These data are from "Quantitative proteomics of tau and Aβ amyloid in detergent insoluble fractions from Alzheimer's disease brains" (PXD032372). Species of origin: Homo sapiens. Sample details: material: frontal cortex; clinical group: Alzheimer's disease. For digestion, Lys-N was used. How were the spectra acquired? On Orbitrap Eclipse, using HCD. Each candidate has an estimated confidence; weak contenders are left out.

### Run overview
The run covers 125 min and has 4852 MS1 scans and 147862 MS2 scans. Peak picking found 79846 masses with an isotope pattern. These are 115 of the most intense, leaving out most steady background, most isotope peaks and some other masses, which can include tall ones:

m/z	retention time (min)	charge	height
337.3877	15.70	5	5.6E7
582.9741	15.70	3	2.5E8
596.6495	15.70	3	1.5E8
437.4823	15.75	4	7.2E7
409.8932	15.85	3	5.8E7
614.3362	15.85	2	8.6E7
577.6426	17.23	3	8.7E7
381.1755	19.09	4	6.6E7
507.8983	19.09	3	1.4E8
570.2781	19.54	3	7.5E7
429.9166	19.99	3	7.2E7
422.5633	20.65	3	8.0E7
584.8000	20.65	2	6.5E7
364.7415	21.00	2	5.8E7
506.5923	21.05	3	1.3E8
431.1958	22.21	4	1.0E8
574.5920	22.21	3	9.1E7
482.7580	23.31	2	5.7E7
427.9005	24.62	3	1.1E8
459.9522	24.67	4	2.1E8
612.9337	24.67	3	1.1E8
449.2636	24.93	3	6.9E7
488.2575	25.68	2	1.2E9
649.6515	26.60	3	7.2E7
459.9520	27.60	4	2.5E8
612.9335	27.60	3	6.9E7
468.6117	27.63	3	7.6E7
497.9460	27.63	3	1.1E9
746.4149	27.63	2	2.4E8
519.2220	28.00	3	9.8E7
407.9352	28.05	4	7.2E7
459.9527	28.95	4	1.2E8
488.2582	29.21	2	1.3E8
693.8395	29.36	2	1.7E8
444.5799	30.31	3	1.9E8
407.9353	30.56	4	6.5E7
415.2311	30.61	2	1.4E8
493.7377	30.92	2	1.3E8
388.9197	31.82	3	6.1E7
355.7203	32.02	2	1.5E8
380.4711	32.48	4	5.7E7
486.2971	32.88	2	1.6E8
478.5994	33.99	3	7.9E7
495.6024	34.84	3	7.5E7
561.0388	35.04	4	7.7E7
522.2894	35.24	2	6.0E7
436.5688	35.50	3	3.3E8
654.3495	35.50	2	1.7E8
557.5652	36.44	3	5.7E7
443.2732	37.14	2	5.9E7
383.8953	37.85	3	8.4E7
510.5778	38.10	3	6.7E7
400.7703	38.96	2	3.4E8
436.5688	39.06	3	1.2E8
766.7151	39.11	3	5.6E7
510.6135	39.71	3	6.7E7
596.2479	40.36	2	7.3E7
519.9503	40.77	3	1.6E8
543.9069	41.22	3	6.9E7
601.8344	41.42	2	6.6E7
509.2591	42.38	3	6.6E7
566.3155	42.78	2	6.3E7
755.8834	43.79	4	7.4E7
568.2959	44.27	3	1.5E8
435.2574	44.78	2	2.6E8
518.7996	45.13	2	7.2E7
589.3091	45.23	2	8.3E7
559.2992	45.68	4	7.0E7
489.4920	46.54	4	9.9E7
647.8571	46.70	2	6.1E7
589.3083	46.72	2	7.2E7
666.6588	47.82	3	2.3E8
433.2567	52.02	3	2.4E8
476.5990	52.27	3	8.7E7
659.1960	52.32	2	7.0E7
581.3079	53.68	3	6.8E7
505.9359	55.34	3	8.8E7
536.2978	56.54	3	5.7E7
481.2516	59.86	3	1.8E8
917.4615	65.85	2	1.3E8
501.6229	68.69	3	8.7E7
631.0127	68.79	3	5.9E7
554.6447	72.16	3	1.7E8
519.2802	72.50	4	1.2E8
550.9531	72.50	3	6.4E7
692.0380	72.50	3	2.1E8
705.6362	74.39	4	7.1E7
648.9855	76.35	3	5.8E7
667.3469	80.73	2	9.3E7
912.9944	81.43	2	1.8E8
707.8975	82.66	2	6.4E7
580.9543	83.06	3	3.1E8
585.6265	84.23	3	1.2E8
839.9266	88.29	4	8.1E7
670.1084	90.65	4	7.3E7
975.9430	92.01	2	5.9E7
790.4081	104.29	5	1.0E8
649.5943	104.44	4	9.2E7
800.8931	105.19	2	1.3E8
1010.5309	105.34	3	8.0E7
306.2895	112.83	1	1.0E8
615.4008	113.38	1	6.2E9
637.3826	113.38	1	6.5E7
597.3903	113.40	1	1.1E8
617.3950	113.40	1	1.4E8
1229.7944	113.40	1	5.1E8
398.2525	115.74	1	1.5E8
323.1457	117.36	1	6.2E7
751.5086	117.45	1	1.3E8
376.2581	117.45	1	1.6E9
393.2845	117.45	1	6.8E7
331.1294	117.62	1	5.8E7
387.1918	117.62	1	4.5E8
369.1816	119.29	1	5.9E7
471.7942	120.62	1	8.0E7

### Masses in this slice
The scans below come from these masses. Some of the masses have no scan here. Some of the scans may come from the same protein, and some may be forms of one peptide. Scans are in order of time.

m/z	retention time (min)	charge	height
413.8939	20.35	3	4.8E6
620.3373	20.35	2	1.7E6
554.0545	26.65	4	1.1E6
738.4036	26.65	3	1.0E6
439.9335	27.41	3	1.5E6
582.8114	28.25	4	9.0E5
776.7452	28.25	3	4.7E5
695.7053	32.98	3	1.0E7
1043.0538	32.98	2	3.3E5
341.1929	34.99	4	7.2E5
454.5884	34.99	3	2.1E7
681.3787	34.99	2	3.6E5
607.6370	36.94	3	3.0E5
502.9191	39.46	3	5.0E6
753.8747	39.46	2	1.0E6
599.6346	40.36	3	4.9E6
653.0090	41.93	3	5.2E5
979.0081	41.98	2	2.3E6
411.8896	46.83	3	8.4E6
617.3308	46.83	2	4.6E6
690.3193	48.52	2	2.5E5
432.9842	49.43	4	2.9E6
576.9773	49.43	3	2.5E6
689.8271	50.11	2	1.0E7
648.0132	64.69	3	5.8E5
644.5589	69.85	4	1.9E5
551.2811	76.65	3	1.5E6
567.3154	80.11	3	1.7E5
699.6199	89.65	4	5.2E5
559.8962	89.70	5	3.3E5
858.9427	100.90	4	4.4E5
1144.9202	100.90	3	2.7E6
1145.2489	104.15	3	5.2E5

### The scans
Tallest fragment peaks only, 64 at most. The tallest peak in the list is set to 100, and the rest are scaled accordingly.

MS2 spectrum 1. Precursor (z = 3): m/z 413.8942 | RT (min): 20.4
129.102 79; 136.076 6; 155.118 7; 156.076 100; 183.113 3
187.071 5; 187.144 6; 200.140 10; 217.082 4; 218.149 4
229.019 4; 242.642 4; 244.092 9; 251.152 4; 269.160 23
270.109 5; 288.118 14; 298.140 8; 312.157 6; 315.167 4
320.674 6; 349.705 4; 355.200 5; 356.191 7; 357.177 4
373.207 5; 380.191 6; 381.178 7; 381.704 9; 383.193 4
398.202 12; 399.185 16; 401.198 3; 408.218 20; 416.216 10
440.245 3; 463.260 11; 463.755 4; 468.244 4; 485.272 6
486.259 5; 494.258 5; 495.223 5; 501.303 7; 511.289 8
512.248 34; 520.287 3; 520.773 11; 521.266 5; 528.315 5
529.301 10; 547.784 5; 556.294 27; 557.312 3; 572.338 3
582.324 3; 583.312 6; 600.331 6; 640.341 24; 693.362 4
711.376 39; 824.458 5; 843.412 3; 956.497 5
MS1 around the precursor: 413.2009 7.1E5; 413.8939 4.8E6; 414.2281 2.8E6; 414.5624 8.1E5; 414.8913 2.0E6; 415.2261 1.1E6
Labelled peaks:
156.076 y1 +H
269.160 y2 +L
398.202 y3 +E
512.248 y4 +N
640.341 y5 +K
320.674 y5^2
711.376 y6 +A
356.191 y6^2
824.458 y7 +I
463.260 y8^2 +T
520.773 y9^2 +D
556.294 y10^2 +A
200.140 b2 +KA
315.167 b3 +D
416.216 b4 +T
529.301 b5 +I
600.331 b6 +A
486.259 b9^2 +KNE
251.152 y2-18
380.191 y3-18
495.223 y4-17
312.157 y5-17^2
693.362 y6-18
547.784 y10-17^2
183.113 b2-17
298.140 b3-17
399.185 b4-17
511.289 b5-18
582.324 b6-18
583.312 b6-17
501.303 a5
572.338 a6
408.218 precursor-17^3
187.071 int. AD
217.082 int. DT
244.092 int. NE
270.109 int. ADT-18
288.118 int. ADT
357.177 int. NEL
485.272 int. KNEL
Likeliest peptide: KADTIAKNELH, firm, 99%

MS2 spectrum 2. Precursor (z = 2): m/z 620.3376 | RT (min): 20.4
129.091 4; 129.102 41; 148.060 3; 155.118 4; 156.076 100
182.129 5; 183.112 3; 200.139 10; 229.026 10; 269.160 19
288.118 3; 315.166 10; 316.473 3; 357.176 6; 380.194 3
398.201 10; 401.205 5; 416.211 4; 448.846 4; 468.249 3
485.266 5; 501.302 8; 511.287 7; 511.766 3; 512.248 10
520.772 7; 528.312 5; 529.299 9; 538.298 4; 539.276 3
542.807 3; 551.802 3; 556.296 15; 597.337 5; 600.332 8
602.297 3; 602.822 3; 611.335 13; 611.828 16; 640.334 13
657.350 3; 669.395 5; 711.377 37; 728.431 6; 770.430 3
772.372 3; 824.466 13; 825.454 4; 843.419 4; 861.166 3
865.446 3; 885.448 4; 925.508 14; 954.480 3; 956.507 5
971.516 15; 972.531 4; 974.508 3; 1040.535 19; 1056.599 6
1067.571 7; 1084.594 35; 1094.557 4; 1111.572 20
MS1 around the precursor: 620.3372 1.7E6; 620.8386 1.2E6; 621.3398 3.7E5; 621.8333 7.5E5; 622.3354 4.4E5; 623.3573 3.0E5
Same neutral mass as scan 1, at another charge and at about the same time. Shared peaks include scan 1's y2, y3, y4, y5, y6, y7, y9^2 and y10^2.
Labelled peaks:
156.076 y1 +H
269.160 y2 +L
398.201 y3 +E
512.248 y4 +N
640.334 y5 +K
711.377 y6 +A
824.466 y7 +I
925.508 y8 +T
1040.535 y9 +D
520.772 y9^2
1111.572 y10 +A
556.296 y10^2
200.139 b2 +KA
315.166 b3 +D
416.211 b4 +T
529.299 b5 +I
600.332 b6 +A
728.431 b7 +K
971.516 b9 +NE
1084.594 b10 +L
542.807 b10^2
380.194 y3-18
511.766 y9-18^2
1094.557 y10-17
182.129 b2-18
183.112 b2-17
511.287 b5-18
825.454 b8-17
954.480 b9-17
1067.571 b10-17
501.302 a5
1056.599 a10
611.335 precursor-18^2
611.828 precursor-17^2
288.118 int. ADT
357.176 int. NEL
401.205 int. ADTI
Likeliest peptide: KADTIAKNELH, firm, 99%

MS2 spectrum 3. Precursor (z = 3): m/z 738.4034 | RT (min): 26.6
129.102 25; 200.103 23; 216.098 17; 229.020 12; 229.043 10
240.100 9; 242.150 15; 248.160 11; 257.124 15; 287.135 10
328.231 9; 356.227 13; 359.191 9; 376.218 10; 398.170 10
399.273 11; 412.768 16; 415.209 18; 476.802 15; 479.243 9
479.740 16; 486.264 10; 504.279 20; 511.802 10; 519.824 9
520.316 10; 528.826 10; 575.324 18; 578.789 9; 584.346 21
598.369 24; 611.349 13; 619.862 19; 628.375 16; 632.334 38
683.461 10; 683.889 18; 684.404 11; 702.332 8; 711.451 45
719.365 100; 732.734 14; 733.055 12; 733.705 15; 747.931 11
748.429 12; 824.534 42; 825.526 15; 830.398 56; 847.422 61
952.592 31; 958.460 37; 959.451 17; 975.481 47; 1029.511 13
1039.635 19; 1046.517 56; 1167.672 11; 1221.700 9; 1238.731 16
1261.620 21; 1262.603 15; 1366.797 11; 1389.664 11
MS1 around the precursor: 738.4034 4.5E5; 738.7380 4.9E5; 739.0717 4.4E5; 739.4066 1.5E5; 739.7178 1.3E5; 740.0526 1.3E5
Labelled peaks:
248.160 y2 +TK
376.218 y3 +Q
504.279 y4 +Q
575.324 y5 +A
632.334 y6 +G
719.365 y7 +S
847.422 y8 +Q
975.481 y9 +Q
1046.517 y10 +A
1261.620 y12 +SQ
1389.664 y13 +Q
129.102 b2^2 +KK
328.231 b3 +A
399.273 b4 +A
598.369 b6 +AQ
711.451 b7 +L
356.227 b7^2
824.534 b8 +L
412.768 b8^2
952.592 b9 +Q
476.802 b9^2
1039.635 b10 +S
520.316 b10^2
1167.672 b11 +Q
584.346 b11^2
1238.731 b12 +A
619.862 b12^2
1366.797 b13 +Q
683.889 b13^2
747.931 b14^2 +Q
359.191 y3-17
486.264 y4-18
702.332 y7-17
830.398 y8-17
415.209 y8-18^2
958.460 y9-17
479.243 y9-18^2
479.740 y9-17^2
1029.511 y10-17
578.789 y11-18^2
511.802 b10-17^2
1221.700 b12-17
611.349 b12-17^2
732.734 precursor-17^3
200.103 int. AQ
216.098 int. QS
242.150 int. QL
257.124 int. QQ
287.135 int. SQA
748.429 b14^2 13C
Likeliest peptide: KKAAAQLLQSQAQQSGAQQTK, firm, 99%

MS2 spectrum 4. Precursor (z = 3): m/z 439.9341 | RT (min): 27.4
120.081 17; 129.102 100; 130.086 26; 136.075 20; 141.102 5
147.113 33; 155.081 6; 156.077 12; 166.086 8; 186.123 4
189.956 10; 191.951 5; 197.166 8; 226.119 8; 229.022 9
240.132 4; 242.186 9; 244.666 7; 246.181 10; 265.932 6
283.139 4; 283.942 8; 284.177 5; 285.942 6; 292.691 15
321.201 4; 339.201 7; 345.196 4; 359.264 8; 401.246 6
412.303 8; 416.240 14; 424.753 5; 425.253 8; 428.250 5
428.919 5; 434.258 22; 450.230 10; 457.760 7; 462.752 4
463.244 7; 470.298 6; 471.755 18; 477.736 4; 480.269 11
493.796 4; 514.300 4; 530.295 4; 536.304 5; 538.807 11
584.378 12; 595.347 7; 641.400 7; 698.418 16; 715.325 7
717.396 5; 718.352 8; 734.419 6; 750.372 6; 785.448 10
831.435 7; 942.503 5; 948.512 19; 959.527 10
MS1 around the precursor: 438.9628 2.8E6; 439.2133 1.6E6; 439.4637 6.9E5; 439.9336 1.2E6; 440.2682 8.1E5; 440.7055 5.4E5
Labelled peaks:
147.113 y1 +K
246.181 y2 +V
359.264 y3 +I
584.378 y5 +PQ
292.691 y5^2
641.400 y6 +G
321.201 y6^2
698.418 y7 +G
785.448 y8 +S
948.512 y9 +Y
538.807 y10^2 +K
595.347 y11^2 +I
242.186 b2 +KI
339.201 b6^2
734.419 b7 +G
416.240 b8^2 +P
959.527 b9 +Q
480.269 b9^2
129.102 y1-18
130.086 y1-17
470.298 y4-17
284.177 y5-17^2
530.295 y10-17^2
717.396 b7-17
942.503 b9-17
471.755 b9-17^2
434.258 precursor-17^3
155.081 int. GP
226.119 int. PQ
283.139 int. GPQ
136.075 Imm-Y
Likeliest peptide: KIKYSGGPQIVK, firm, 99%

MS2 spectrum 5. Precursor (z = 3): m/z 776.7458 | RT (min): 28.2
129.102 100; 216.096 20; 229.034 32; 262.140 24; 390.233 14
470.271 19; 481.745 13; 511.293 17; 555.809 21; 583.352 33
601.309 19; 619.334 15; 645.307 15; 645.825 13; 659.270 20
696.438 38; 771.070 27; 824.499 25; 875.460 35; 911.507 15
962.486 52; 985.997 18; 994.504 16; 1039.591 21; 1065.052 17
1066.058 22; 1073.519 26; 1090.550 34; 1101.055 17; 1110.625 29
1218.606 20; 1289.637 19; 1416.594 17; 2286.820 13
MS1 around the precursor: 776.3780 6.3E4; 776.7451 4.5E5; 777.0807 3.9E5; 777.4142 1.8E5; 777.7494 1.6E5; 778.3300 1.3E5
Labelled peaks:
262.140 y2 +KD
390.233 y3 +K
619.334 y5 +QT
875.460 y8 +GAQ
962.486 y9 +S
481.745 y9^2
1090.550 y10 +Q
1218.606 y11 +Q
1289.637 y12 +A
1065.052 y20^2
470.271 b5
583.352 b6 +L
696.438 b7 +L
824.499 b8 +Q
1039.591 b10 +SQ
1110.625 b11 +A
555.809 b11^2
1073.519 y10-17
511.293 b10-18^2
771.070 precursor-17^3
216.096 int. QS
Likeliest peptide: KAAAQLLQSQAQQSGAQQTKKD, firm, 99%

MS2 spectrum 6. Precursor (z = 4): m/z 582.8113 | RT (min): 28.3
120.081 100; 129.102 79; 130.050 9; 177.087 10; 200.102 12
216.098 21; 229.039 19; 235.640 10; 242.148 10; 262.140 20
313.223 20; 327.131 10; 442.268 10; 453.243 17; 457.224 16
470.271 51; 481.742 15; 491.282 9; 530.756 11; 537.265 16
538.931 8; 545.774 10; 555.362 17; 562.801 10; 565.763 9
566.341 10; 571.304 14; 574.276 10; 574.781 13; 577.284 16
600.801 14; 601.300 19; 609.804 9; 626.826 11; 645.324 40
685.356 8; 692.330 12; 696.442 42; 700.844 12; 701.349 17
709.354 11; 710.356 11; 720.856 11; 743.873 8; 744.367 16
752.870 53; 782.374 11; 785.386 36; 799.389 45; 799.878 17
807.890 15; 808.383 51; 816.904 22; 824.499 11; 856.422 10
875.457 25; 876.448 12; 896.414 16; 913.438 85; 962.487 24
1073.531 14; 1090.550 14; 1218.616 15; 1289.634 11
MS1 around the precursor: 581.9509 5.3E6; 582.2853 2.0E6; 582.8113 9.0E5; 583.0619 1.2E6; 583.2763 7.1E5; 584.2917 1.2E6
The same neutral mass as scan 5, in a different charge state and at about the same time. Recurring here: scan 5's b8, y2, y8, y9, y9^2, y10, y11 and y12.
Labelled peaks:
262.140 y2 +KD
491.282 y4 +TK
875.457 y8
962.487 y9 +S
481.742 y9^2
1090.550 y10 +Q
545.774 y10^2
1218.616 y11 +Q
609.804 y11^2
1289.634 y12 +A
645.324 y12^2
709.354 y13^2 +Q
752.870 y14^2 +S
816.904 y15^2 +Q
470.271 b5
235.640 b5^2
696.442 b7 +LL
824.499 b8 +Q
1073.531 y10-17
537.265 y10-17^2
600.801 y11-18^2
601.300 y11-17^2
700.844 y13-17^2
743.873 y14-18^2
744.367 y14-17^2
807.890 y15-18^2
808.383 y15-17^2
453.243 b5-17
200.102 int. AQ
216.098 int. QS
242.148 int. QL
701.349 y13-17^2 13C
Likeliest peptide: KAAAQLLQSQAQQSGAQQTKKD, firm, 99%
Further peaks fit a co-eluting peptide: KAIEENNNFS, 2+, precursor 583.28. Ions: b3 313.223, b4 442.268, b5 571.304, b7 799.389, b8 913.438

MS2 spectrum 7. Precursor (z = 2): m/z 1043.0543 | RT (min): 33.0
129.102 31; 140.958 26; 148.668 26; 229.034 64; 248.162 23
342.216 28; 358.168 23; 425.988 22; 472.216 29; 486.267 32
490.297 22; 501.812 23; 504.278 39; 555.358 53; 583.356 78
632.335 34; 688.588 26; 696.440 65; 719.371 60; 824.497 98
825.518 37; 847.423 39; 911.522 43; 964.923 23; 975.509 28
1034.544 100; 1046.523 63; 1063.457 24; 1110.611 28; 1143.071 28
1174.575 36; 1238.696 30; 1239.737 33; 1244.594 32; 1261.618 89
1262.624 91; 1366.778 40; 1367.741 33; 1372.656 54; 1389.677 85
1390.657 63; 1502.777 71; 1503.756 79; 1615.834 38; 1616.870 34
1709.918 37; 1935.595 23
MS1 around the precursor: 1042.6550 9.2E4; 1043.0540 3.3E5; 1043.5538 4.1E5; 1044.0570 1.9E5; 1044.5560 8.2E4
Relative to scan 3, this peptide measures about 128.09 Da lighter. Shared peaks include scan 3's y2, y4, y6, y7, y8, y10, y12 and y13. Moved by the same mass: that scan's b7 to 583.356 (b6 here), b8 to 696.440 (b7 here), b9 to 824.497 (b8 here), b10 to 911.522 (b9 here), b13 to 1238.696 (b12 here).
Labelled peaks:
248.162 y2 +TK
504.278 y4 +QQ
632.335 y6 +GA
719.371 y7 +S
847.423 y8 +Q
1046.523 y10 +AQ
1174.575 y11 +Q
1261.618 y12 +S
1389.677 y13 +Q
1502.777 y14 +L
1615.834 y15 +L
342.216 b4
583.356 b6 +QL
696.440 b7 +L
824.497 b8 +Q
911.522 b9 +S
1110.611 b11 +QA
1238.696 b12 +Q
1709.918 b17
129.102 y1-18
486.267 y4-18
1244.594 y12-17
1372.656 y13-17
555.358 a6
1034.544 precursor-17^2
1262.624 y12 13C
Likeliest peptide: KAAAQLLQSQAQQSGAQQTK, firm, 99%

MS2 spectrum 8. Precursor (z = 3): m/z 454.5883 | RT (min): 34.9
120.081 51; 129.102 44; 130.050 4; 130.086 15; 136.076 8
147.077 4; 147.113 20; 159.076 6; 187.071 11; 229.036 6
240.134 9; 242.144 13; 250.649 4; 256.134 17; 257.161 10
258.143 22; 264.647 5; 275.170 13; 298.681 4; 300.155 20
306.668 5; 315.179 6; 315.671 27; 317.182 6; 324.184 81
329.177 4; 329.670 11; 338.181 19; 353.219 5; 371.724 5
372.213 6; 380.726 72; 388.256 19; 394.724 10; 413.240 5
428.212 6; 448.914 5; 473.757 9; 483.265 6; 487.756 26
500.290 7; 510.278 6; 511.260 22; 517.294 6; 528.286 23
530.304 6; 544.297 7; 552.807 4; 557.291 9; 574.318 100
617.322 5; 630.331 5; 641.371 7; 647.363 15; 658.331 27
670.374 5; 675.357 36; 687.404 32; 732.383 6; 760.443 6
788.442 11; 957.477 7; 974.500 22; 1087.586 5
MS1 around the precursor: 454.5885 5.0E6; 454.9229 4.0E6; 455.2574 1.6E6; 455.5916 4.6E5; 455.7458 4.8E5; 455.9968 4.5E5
Labelled peaks:
147.113 y1 +K
275.170 y2 +Q
388.256 y3 +L
517.294 y4 +E
574.318 y5 +G
687.404 y6 +L
617.322 y10^2
528.286 b4
264.647 b4^2
675.357 b5 +F
338.181 b5^2
788.442 b6 +L
394.724 b6^2
974.500 b8 +GE
487.756 b8^2
1087.586 b9 +L
544.297 b9^2
129.102 y1-18
130.086 y1-17
257.161 y2-18
258.143 y2-17
557.291 y5-17
670.374 y6-17
510.278 b4-18
511.260 b4-17
256.134 b4-17^2
658.331 b5-17
329.177 b5-18^2
329.670 b5-17^2
957.477 b8-17
500.290 a4
647.363 a5
760.443 a6
448.914 precursor-17^3
159.076 int. GE-28
187.071 int. GE
300.155 int. LGE
413.240 int. LGEL
428.212 int. GELQ
120.081 Imm-F
Likeliest peptide: KRNEFLGELQK, firm, 99%

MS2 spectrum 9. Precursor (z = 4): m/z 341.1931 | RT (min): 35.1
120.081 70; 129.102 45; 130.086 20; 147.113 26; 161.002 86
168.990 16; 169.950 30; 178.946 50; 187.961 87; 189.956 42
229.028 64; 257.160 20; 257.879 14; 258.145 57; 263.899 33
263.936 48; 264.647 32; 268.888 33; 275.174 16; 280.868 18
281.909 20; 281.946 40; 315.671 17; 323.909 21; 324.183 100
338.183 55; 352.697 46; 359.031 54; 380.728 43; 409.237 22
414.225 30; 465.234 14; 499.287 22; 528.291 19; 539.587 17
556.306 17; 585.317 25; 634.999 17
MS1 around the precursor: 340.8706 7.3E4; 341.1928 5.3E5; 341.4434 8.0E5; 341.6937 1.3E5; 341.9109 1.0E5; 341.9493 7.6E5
The same neutral mass as scan 8, at another charge and at about the same time. Recurring here: that scan's b4, b4^2, b5^2, y1 and y2.
Labelled peaks:
147.113 y1 +K
275.174 y2 +Q
528.291 b4
264.647 b4^2
338.183 b5^2 +F
129.102 y1-18
130.086 y1-17
257.160 y2-18
258.145 y2-17
499.287 y4-18
556.306 y5-18
414.225 b7-18^2
120.081 Imm-F
Likeliest peptide: KRNEFLGELQK, good, 90%

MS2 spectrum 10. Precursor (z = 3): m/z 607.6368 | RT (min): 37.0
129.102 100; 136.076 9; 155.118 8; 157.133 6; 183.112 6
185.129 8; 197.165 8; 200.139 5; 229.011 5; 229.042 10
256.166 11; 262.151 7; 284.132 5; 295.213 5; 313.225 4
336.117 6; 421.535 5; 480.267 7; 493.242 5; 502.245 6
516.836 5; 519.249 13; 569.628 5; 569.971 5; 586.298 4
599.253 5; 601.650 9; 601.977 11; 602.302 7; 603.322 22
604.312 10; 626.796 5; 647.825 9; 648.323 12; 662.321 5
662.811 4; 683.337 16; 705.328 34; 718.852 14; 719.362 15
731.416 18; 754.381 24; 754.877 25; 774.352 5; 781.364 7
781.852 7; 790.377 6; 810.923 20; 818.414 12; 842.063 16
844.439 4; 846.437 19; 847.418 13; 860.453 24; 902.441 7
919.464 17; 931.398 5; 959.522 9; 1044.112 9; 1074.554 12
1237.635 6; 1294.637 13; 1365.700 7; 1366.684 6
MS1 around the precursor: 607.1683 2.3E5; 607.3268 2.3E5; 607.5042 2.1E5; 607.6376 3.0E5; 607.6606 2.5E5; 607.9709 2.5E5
Labelled peaks:
262.151 y2 +SR
519.249 y4 +QE
705.328 y5 +W
818.414 y6 +I
919.464 y7 +T
790.377 y12^2
774.352 b6
902.441 b7 +K
502.245 b8^2 +T
781.364 y12-18^2
781.852 y12-17^2
493.242 b8-18^2
Likeliest peptide: KLQEDC[Carbamidomethyl]KTIWQESR, firm, 99%
Further peaks fit a co-eluting peptide: KALAAAGYDVEKNNSRI, 3+, precursor 607.33. Ions: b2 200.139, b3 313.225, y5 603.322, y6 731.416, y7 860.453, y8 959.522, y9 1074.554, y11 1294.637

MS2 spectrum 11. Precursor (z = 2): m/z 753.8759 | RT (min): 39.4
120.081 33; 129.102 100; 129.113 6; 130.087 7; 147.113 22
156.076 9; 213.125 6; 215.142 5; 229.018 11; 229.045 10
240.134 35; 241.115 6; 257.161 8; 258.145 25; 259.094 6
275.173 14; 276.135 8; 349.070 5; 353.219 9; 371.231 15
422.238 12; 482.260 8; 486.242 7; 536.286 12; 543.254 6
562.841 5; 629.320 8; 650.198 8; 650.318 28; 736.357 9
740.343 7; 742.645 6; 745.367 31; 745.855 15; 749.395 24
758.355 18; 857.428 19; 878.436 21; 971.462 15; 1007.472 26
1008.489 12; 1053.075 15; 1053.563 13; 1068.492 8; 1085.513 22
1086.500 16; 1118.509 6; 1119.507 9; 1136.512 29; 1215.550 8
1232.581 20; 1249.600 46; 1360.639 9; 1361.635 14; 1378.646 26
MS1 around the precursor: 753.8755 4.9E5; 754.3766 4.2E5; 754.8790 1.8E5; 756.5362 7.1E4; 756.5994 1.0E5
Labelled peaks:
147.113 y1 +K
275.173 y2 +Q
422.238 y3 +F
536.286 y4 +N
650.318 y5 +N
749.395 y6 +V
878.436 y7 +E
1007.472 y8 +E
1136.512 y9 +E
1249.600 y10 +L
1378.646 y11 +E
258.145 b2 +KE
371.231 b3 +L
629.320 b5 +EE
758.355 b6 +E
857.428 b7 +V
971.462 b8 +N
486.242 b8^2
1085.513 b9 +N
543.254 b9^2
1232.581 b10 +F
1360.639 b11 +Q
129.102 y1-18
130.087 y1-17
257.161 y2-18
1118.509 y9-18
1119.507 y9-17
1361.635 y11-17
240.134 b2-18
241.115 b2-17
353.219 b3-18
482.260 b4-18
740.343 b6-18
1068.492 b9-17
1215.550 b10-17
745.367 precursor-17^2
259.094 int. EE
276.135 int. FQ
120.081 Imm-F
Likeliest peptide: KELEEEVNNFQK, firm, 99%

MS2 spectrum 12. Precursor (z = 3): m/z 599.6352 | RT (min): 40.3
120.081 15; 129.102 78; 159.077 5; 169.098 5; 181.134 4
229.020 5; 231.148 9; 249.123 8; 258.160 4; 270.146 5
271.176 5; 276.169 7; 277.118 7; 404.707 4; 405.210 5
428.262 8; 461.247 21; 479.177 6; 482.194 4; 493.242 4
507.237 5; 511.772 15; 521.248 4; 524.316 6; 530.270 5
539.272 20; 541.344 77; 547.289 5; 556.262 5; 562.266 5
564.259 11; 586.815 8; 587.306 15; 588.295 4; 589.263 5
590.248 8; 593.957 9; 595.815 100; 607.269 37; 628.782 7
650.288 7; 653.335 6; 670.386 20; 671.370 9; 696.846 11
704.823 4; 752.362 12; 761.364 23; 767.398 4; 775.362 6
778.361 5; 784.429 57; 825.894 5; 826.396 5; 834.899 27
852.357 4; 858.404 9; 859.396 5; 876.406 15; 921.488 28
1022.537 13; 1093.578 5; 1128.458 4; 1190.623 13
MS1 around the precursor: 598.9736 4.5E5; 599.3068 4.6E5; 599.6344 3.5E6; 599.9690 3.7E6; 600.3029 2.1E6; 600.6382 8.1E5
Labelled peaks:
541.344 y5
271.176 y5^2
670.386 y6 +E
784.429 y7 +N
921.488 y8 +H
461.247 y8^2
1022.537 y9 +T
511.772 y9^2
1093.578 y10 +A
547.289 y10^2
1190.623 y11 +P
595.815 y11^2
653.335 y12^2 +D
696.846 y13^2 +S
761.364 y14^2 +E
834.899 y15^2 +F
276.169 b2 +KF
405.210 b3 +E
607.269 b5 +SD
775.362 b7 +PA
876.406 b8 +T
507.237 b9^2 +H
564.259 b10^2 +N
628.782 b11^2 +E
524.316 y5-17
767.398 y7-17
586.815 y11-18^2
587.306 y11-17^2
752.362 y14-18^2
825.894 y15-18^2
258.160 b2-18
589.263 b5-18
590.248 b5-17
858.404 b8-18
593.957 precursor-17^3
169.098 int. PA
249.123 int. FE-28
270.146 int. PAT
277.118 int. FE
479.177 int. FESD
482.194 int. THNE
521.248 int. PATHN
650.288 int. PATHNE
120.081 Imm-F
826.396 y15-18^2 13C
Likeliest peptide: KFESDPATHNEPGVRL, firm, 99%

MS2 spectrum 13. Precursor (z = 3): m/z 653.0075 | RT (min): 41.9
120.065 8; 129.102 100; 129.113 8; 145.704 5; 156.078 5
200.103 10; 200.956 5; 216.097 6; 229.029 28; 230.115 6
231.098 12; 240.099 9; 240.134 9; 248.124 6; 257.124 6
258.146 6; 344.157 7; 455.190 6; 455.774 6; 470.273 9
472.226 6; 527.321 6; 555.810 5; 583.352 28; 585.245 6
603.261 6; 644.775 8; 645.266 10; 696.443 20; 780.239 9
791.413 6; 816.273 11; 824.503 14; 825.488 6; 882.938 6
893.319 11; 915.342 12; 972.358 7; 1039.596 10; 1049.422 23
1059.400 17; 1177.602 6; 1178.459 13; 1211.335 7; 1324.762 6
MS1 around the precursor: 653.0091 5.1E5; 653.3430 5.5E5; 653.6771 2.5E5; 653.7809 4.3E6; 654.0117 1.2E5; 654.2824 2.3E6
Relative to scan 7, this peptide measures about 128.09 Da lighter. The peaks in common include scan 7's b6, b7 and b8. Shifted by that mass: scan 7's y2 to 120.065 (y1 here).
Labelled peaks:
120.065 y1 +T
248.124 y2 +Q
470.273 b5
583.352 b6 +L
696.443 b7 +L
824.503 b8 +Q
1039.596 b10 +SQ
555.810 b11^2 +A
791.413 b16^2
230.115 y2-18
231.098 y2-17
216.097 int. SGA
257.124 int. GAQ
344.157 int. QSQ
Likeliest peptide: KAAAQLLQSQAQQSGAQQT, firm, 99%

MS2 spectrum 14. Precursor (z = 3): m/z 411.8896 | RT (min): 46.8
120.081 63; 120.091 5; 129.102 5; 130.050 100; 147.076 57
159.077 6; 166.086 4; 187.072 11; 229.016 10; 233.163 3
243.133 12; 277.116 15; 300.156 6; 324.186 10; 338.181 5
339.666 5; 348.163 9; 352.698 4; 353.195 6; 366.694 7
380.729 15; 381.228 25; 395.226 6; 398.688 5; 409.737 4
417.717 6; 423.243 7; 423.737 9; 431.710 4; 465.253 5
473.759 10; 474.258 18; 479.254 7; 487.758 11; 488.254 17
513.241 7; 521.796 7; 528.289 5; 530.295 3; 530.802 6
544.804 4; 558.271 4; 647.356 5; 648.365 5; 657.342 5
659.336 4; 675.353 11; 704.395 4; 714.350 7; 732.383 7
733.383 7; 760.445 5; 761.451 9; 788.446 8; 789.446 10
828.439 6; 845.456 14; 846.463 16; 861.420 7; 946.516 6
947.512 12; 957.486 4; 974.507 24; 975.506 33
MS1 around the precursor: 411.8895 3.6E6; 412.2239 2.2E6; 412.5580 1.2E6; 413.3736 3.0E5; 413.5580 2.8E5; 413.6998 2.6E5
Relative to scan 8, the neutral mass is about 128.10 Da lighter. Shared peaks include scan 8's b4, b5, b5^2, b6, b8 and b8^2. Shifted by that mass: scan 8's y2 to 147.076 (y1 here).
Labelled peaks:
147.076 y1 +Q
528.289 b4
675.353 b5 +F
338.181 b5^2
788.446 b6 +L
845.456 b7 +G
423.243 b7^2
974.507 b8 +E
487.758 b8^2
130.050 y1-17
243.133 y2-17
657.342 b5-18
828.439 b7-17
957.486 b8-17
760.445 a6
946.516 a8
159.077 int. GE-28
187.072 int. GE
277.116 int. EF
300.156 int. LGE
120.081 Imm-F
Likeliest peptide: KRNEFLGELQ, firm, 99%

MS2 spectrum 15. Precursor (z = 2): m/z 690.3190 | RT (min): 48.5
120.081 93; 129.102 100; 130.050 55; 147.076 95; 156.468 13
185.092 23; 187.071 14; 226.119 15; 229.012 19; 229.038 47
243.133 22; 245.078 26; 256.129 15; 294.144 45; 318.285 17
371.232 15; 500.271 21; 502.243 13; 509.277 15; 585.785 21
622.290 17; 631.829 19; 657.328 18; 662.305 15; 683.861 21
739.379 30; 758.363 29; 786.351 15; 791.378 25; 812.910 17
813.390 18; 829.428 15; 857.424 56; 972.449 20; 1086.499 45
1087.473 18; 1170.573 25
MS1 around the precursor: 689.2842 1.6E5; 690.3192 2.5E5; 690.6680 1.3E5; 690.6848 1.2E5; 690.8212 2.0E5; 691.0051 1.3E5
Compared with scan 11, this peptide measures about 127.11 Da lighter. The peaks in common include that scan's b3, b6 and b7. Moved by the same mass: that scan's y6 to 622.290 (y5 here).
Labelled peaks:
147.076 y1 +Q
294.144 y2 +F
622.290 y5 +VN[Deamidated]N
371.232 b3 +KEL
500.271 b4 +E
758.363 b6 +EE
857.424 b7 +V
972.449 b8 +N[Deamidated]
1086.499 b9 +N
130.050 y1-17
829.428 a7
243.133 int. EL
120.081 Imm-F
Likeliest peptide: KELEEEVN[Deamidated]NFQ, good, 90%; or KELEEEVNN[Deamidated]FQ, speculative, 10%

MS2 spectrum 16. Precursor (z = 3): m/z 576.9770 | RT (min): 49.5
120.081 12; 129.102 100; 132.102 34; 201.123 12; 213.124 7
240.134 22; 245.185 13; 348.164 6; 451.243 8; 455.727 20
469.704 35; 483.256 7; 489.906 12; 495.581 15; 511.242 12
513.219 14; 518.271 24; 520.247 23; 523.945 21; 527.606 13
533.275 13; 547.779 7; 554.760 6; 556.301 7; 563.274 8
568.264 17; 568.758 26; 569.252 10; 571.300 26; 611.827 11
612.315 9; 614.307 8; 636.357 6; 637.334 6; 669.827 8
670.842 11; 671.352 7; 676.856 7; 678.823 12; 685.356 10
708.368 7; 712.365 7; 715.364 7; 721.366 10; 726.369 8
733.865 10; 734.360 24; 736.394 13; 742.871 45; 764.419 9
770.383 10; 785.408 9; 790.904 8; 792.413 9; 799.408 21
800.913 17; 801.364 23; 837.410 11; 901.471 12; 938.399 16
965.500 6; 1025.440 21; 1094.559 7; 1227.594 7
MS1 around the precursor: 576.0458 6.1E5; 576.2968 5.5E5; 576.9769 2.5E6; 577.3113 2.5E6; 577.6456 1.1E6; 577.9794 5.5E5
Labelled peaks:
132.102 y1 +L
245.185 y2 +L
764.419 y6
901.471 y7 +H
451.243 y7^2
636.357 y10^2 +KEL
736.394 y12^2 +AE
800.913 y13^2 +E
715.364 b6
965.500 b8 +LH
483.256 b8^2
1094.559 b9 +E
547.779 b9^2
611.827 b10^2 +K
685.356 b11^2 +F
742.871 b12^2 +D
799.408 b13^2 +L
792.413 y13-17^2
240.134 b2-18
676.856 b11-17^2
733.865 b12-18^2
734.360 b12-17^2
790.904 b13-17^2
571.300 precursor-17^3
120.081 Imm-F
Likeliest peptide: KEAEKELHEKFDLL, firm, 99%

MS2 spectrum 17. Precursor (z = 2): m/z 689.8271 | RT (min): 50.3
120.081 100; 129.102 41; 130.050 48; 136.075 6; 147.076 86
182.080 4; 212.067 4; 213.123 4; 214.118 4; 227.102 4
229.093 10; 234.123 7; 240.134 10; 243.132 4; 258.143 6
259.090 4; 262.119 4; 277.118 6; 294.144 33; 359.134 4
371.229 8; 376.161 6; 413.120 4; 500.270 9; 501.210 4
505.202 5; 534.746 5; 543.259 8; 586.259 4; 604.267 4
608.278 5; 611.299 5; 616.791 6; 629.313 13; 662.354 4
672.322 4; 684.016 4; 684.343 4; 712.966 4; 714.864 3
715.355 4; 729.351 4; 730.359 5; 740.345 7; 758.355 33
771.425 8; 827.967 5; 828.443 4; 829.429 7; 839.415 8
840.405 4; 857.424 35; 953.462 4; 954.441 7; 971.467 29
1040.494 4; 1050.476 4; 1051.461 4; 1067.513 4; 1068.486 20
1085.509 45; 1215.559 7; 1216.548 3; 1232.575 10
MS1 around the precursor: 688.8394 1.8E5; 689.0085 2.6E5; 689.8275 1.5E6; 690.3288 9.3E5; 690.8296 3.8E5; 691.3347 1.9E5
Relative to scan 15, this peptide measures about 0.98 Da lighter. Recurring here: scan 15's b3, b4, b6, b7, y1 and y2. Moved by the same mass: that scan's b8 to 971.467, b9 to 1085.509.
Labelled peaks:
147.076 y1 +Q
294.144 y2 +F
258.143 b2 +KE
371.229 b3 +L
500.270 b4 +E
629.313 b5 +E
758.355 b6 +E
857.424 b7 +V
971.467 b8 +N
1085.509 b9 +N
543.259 b9^2
1232.575 b10 +F
616.791 b10^2
130.050 y1-17
277.118 y2-17
505.202 y4-17
604.267 y5-17
240.134 b2-18
611.299 b5-18
740.345 b6-18
839.415 b7-18
953.462 b8-18
954.441 b8-17
1068.486 b9-17
534.746 b9-17^2
1215.559 b10-17
608.278 b10-17^2
730.359 a6
829.429 a7
214.118 int. VN
229.093 int. NN
234.123 int. NF-28
243.132 int. EL
259.090 int. EE
262.119 int. NF
376.161 int. NNF
120.081 Imm-F
Likeliest peptide: KELEEEVNNFQ, firm, 99%

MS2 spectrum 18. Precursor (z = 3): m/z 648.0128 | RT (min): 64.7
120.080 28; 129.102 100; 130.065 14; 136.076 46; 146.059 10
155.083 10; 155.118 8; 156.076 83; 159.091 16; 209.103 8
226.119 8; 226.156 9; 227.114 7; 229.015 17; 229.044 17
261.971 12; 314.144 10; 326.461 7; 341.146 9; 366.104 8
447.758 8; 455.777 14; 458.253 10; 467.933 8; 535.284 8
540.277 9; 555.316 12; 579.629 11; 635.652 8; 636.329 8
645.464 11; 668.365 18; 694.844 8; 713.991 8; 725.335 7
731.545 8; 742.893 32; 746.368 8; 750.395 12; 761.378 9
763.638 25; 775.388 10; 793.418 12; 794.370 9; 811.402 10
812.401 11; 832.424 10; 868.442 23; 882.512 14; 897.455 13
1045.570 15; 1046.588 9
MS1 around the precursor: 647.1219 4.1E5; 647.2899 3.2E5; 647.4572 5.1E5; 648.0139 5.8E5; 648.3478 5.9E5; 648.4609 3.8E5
Labelled peaks:
156.076 y1 +H
227.114 y2 +A
540.277 y5 +ALE
668.365 y6 +K
882.512 y8 +TI
1045.570 y9 +Y
742.893 y13^2
458.253 b4
555.316 b5 +P
897.455 b8 +QDV
209.103 y2-18
226.119 y4-18^2
341.146 int. PQD
136.076 Imm-Y
Likeliest peptide: KSELPQDVYTIKALEAH, firm, 99%

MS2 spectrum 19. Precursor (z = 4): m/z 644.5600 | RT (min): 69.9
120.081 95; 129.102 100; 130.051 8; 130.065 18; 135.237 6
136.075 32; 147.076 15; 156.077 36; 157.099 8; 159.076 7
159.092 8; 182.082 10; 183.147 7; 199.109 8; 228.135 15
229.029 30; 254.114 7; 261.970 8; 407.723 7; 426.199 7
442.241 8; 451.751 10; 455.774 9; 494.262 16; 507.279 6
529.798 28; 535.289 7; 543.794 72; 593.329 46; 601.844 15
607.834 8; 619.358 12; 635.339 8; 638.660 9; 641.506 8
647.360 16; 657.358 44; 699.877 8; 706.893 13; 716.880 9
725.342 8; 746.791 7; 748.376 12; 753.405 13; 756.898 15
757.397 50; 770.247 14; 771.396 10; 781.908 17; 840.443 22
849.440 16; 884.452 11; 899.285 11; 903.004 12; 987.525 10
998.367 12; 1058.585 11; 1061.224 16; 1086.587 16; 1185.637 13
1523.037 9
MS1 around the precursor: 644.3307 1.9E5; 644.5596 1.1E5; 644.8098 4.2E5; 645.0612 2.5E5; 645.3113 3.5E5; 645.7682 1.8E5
Labelled peaks:
647.360 b5
987.525 b8 +PWG
494.262 b8^2
1086.587 b9 +V
543.794 b9^2
593.329 b10^2 +V
657.358 b11^2 +Q
706.893 b12^2 +V
884.452 b15-17^2
1058.585 a9
442.241 int. WGVV
120.081 Imm-F
136.075 Imm-Y
159.092 Imm-W
Likeliest peptide: KARQYPWGVVQVENENHC[Carbamidomethyl]DFV, good, 90%

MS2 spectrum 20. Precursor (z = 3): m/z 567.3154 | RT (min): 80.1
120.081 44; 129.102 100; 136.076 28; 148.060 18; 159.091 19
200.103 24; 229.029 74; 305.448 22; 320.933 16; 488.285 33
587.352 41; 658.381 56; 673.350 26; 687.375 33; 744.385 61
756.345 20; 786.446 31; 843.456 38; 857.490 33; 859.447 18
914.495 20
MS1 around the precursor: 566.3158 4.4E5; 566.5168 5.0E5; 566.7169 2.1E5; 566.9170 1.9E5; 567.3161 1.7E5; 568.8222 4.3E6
Labelled peaks:
488.285 y4
587.352 y5 +V
658.381 y6 +A
786.446 y7 +Q
857.490 y8 +A
673.350 b6
744.385 b7 +A
843.456 b8 +V
914.495 b9 +A
120.081 b2-18^2
200.103 int. AQ
Likeliest peptide: KQTSLDAVAQAVVDRV, good, 90%

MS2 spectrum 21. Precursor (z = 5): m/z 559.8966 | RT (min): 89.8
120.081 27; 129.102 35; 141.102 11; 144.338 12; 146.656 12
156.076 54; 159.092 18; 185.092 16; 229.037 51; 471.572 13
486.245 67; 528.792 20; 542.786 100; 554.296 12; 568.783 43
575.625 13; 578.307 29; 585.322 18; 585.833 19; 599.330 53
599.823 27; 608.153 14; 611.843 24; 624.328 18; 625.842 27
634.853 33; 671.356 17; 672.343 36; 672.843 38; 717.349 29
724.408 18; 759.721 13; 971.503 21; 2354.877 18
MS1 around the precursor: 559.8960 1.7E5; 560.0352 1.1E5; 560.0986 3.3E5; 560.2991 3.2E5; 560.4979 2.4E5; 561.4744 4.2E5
Labelled peaks:
156.076 y1 +H
724.408 y6
672.343 y12^2
971.503 b8
486.245 b8^2
542.786 b9^2 +L
599.330 b10^2 +I
634.853 b11^2 +A
624.328 b5-18
625.842 b11-18^2
185.092 int. PS
159.092 Imm-W
672.843 y12^2 13C
Likeliest peptide: KDQRNTLDLIAPSPADAQHWVLGLH, good, 90%

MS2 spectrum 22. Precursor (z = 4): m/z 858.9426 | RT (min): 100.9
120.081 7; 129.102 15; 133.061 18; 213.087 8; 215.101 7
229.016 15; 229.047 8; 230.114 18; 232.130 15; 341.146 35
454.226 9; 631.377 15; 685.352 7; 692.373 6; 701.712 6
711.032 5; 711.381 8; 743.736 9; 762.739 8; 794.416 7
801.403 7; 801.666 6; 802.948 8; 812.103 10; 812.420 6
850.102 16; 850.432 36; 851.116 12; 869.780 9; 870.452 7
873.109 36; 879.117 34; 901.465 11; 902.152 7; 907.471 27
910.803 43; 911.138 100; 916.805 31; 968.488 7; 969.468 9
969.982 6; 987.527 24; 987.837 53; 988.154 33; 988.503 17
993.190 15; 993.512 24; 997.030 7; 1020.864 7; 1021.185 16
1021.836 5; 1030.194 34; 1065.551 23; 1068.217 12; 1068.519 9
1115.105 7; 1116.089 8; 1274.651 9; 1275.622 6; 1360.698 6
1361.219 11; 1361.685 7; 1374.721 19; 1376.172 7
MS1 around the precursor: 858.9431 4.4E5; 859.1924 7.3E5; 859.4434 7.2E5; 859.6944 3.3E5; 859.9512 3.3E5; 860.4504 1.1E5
Labelled peaks:
133.061 y1 +N
232.130 y2 +V
685.352 y6
711.381 b13^2
997.030 b19^2
1065.551 b20^2 +H
1115.105 b21^2 +V
743.736 b21^3
762.739 b22^3 +G
1274.651 b24^2 +FD
850.102 b24^3
879.117 b25^3 +S
1374.721 b26^2 +L
916.805 b26^3
1030.194 b29^3 +PDQ
215.101 y2-17
1361.685 y25-18^2
988.503 b19-17^2
341.146 int. PDQ
120.081 Imm-F
850.432 b24^3 13C
Likeliest peptide: [Acetyl]-AVAVGRPSNEELRNLSLSGHVGFDSLPDQLVN, good, 90%

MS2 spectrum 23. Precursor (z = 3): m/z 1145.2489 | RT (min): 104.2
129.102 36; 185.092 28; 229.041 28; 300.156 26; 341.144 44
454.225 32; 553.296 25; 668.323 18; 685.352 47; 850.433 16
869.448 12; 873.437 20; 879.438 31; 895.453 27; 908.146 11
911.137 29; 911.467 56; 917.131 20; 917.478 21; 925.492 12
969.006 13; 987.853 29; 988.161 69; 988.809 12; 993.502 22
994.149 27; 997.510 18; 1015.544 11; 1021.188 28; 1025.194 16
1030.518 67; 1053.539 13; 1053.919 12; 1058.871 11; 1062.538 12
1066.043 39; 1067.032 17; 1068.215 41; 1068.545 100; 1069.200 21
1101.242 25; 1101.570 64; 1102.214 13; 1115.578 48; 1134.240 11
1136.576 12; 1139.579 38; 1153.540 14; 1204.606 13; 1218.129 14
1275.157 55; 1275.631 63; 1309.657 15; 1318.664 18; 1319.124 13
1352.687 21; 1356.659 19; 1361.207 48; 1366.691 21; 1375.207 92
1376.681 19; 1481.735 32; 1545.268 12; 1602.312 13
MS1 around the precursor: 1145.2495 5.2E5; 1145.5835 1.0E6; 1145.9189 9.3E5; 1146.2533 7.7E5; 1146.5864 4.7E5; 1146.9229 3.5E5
Labelled peaks: no ion series assigned
Likeliest peptide: none found

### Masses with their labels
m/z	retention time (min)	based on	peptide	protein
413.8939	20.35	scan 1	KADTIAKNELH	SEPTIN11
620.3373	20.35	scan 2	KADTIAKNELH	SEPTIN11
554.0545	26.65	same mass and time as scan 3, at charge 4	KKAAAQLLQSQAQQSGAQQTK	SEPTIN11
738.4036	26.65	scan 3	KKAAAQLLQSQAQQSGAQQTK	SEPTIN11
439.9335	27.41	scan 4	KIKYSGGPQIVK	PPP2R5D
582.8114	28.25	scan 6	KAAAQLLQSQAQQSGAQQTKKD	SEPTIN11
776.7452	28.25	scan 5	KAAAQLLQSQAQQSGAQQTKKD	SEPTIN11
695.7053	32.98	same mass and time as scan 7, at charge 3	KAAAQLLQSQAQQSGAQQTK	SEPTIN11
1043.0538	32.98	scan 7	KAAAQLLQSQAQQSGAQQTK	SEPTIN11
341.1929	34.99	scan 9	KRNEFLGELQK	SEPTIN11 (or a close relative)
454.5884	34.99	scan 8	KRNEFLGELQK	SEPTIN11 (or a close relative)
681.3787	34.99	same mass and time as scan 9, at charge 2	KRNEFLGELQK	SEPTIN11 (or a close relative)
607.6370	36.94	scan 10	KLQEDC[Carbamidomethyl]KTIWQESR	PLCD1
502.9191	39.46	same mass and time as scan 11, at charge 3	KELEEEVNNFQK	SEPTIN11
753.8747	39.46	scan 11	KELEEEVNNFQK	SEPTIN11
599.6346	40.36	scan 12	KFESDPATHNEPGVRL	SEPTIN11
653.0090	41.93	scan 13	KAAAQLLQSQAQQSGAQQT	SEPTIN11
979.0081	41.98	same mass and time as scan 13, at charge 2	KAAAQLLQSQAQQSGAQQT	SEPTIN11
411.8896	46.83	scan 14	KRNEFLGELQ	SEPTIN11 (or a close relative)
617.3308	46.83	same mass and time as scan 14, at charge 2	KRNEFLGELQ	SEPTIN11 (or a close relative)
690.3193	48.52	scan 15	KELEEEVN[Deamidated]NFQ (site uncertain)	SEPTIN11
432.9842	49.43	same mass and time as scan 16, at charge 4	KEAEKELHEKFDLL	SEPTIN11
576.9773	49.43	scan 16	KEAEKELHEKFDLL	SEPTIN11
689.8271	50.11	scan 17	KELEEEVNNFQ	SEPTIN11
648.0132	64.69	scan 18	KSELPQDVYTIKALEAH	PPP2R5D
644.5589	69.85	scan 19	KARQYPWGVVQVENENHC[Carbamidomethyl]DFV	SEPTIN11 (or a close relative)
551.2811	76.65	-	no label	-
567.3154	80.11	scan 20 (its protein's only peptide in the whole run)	KQTSLDAVAQAVVDRV	TAB1 (rests on one peptide)
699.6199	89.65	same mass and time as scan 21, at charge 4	KDQRNTLDLIAPSPADAQHWVLGLH	PLCD1
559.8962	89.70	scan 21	KDQRNTLDLIAPSPADAQHWVLGLH	PLCD1
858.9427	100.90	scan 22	[Acetyl]-AVAVGRPSNEELRNLSLSGHVGFDSLPDQLVN	SEPTIN11
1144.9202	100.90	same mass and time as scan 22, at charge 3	[Acetyl]-AVAVGRPSNEELRNLSLSGHVGFDSLPDQLVN	SEPTIN11
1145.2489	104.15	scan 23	no label	-

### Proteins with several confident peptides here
- Scans 1, 2, 3, 5, 6, 7, 8, 9, 11, 12, 13, 14, 15, 16, 17, 19 and 22: 13 peptides of Septin-11 (SEPTIN11, Q9NVA2). These scans cover residues 2-33, 65-80, 184-194, 251-271, 326-336, 357-370 and 386-420 of its 429 residues. 3 of the peptides could also come from a close relative.
- Scans 4 and 18: 2 peptides of Serine/threonine-protein phosphatase 2A 56 kDa regulatory subunit delta isoform (PPP2R5D, Q14738). These scans cover residues 71-82 and 572-588 of its 602 residues.
- Scans 10 and 21: 2 peptides of 1-phosphatidylinositol 4,5-bisphosphate phosphodiesterase delta-1 (PLCD1, P51178). These scans cover residues 43-56 and 102-126 of its 756 residues.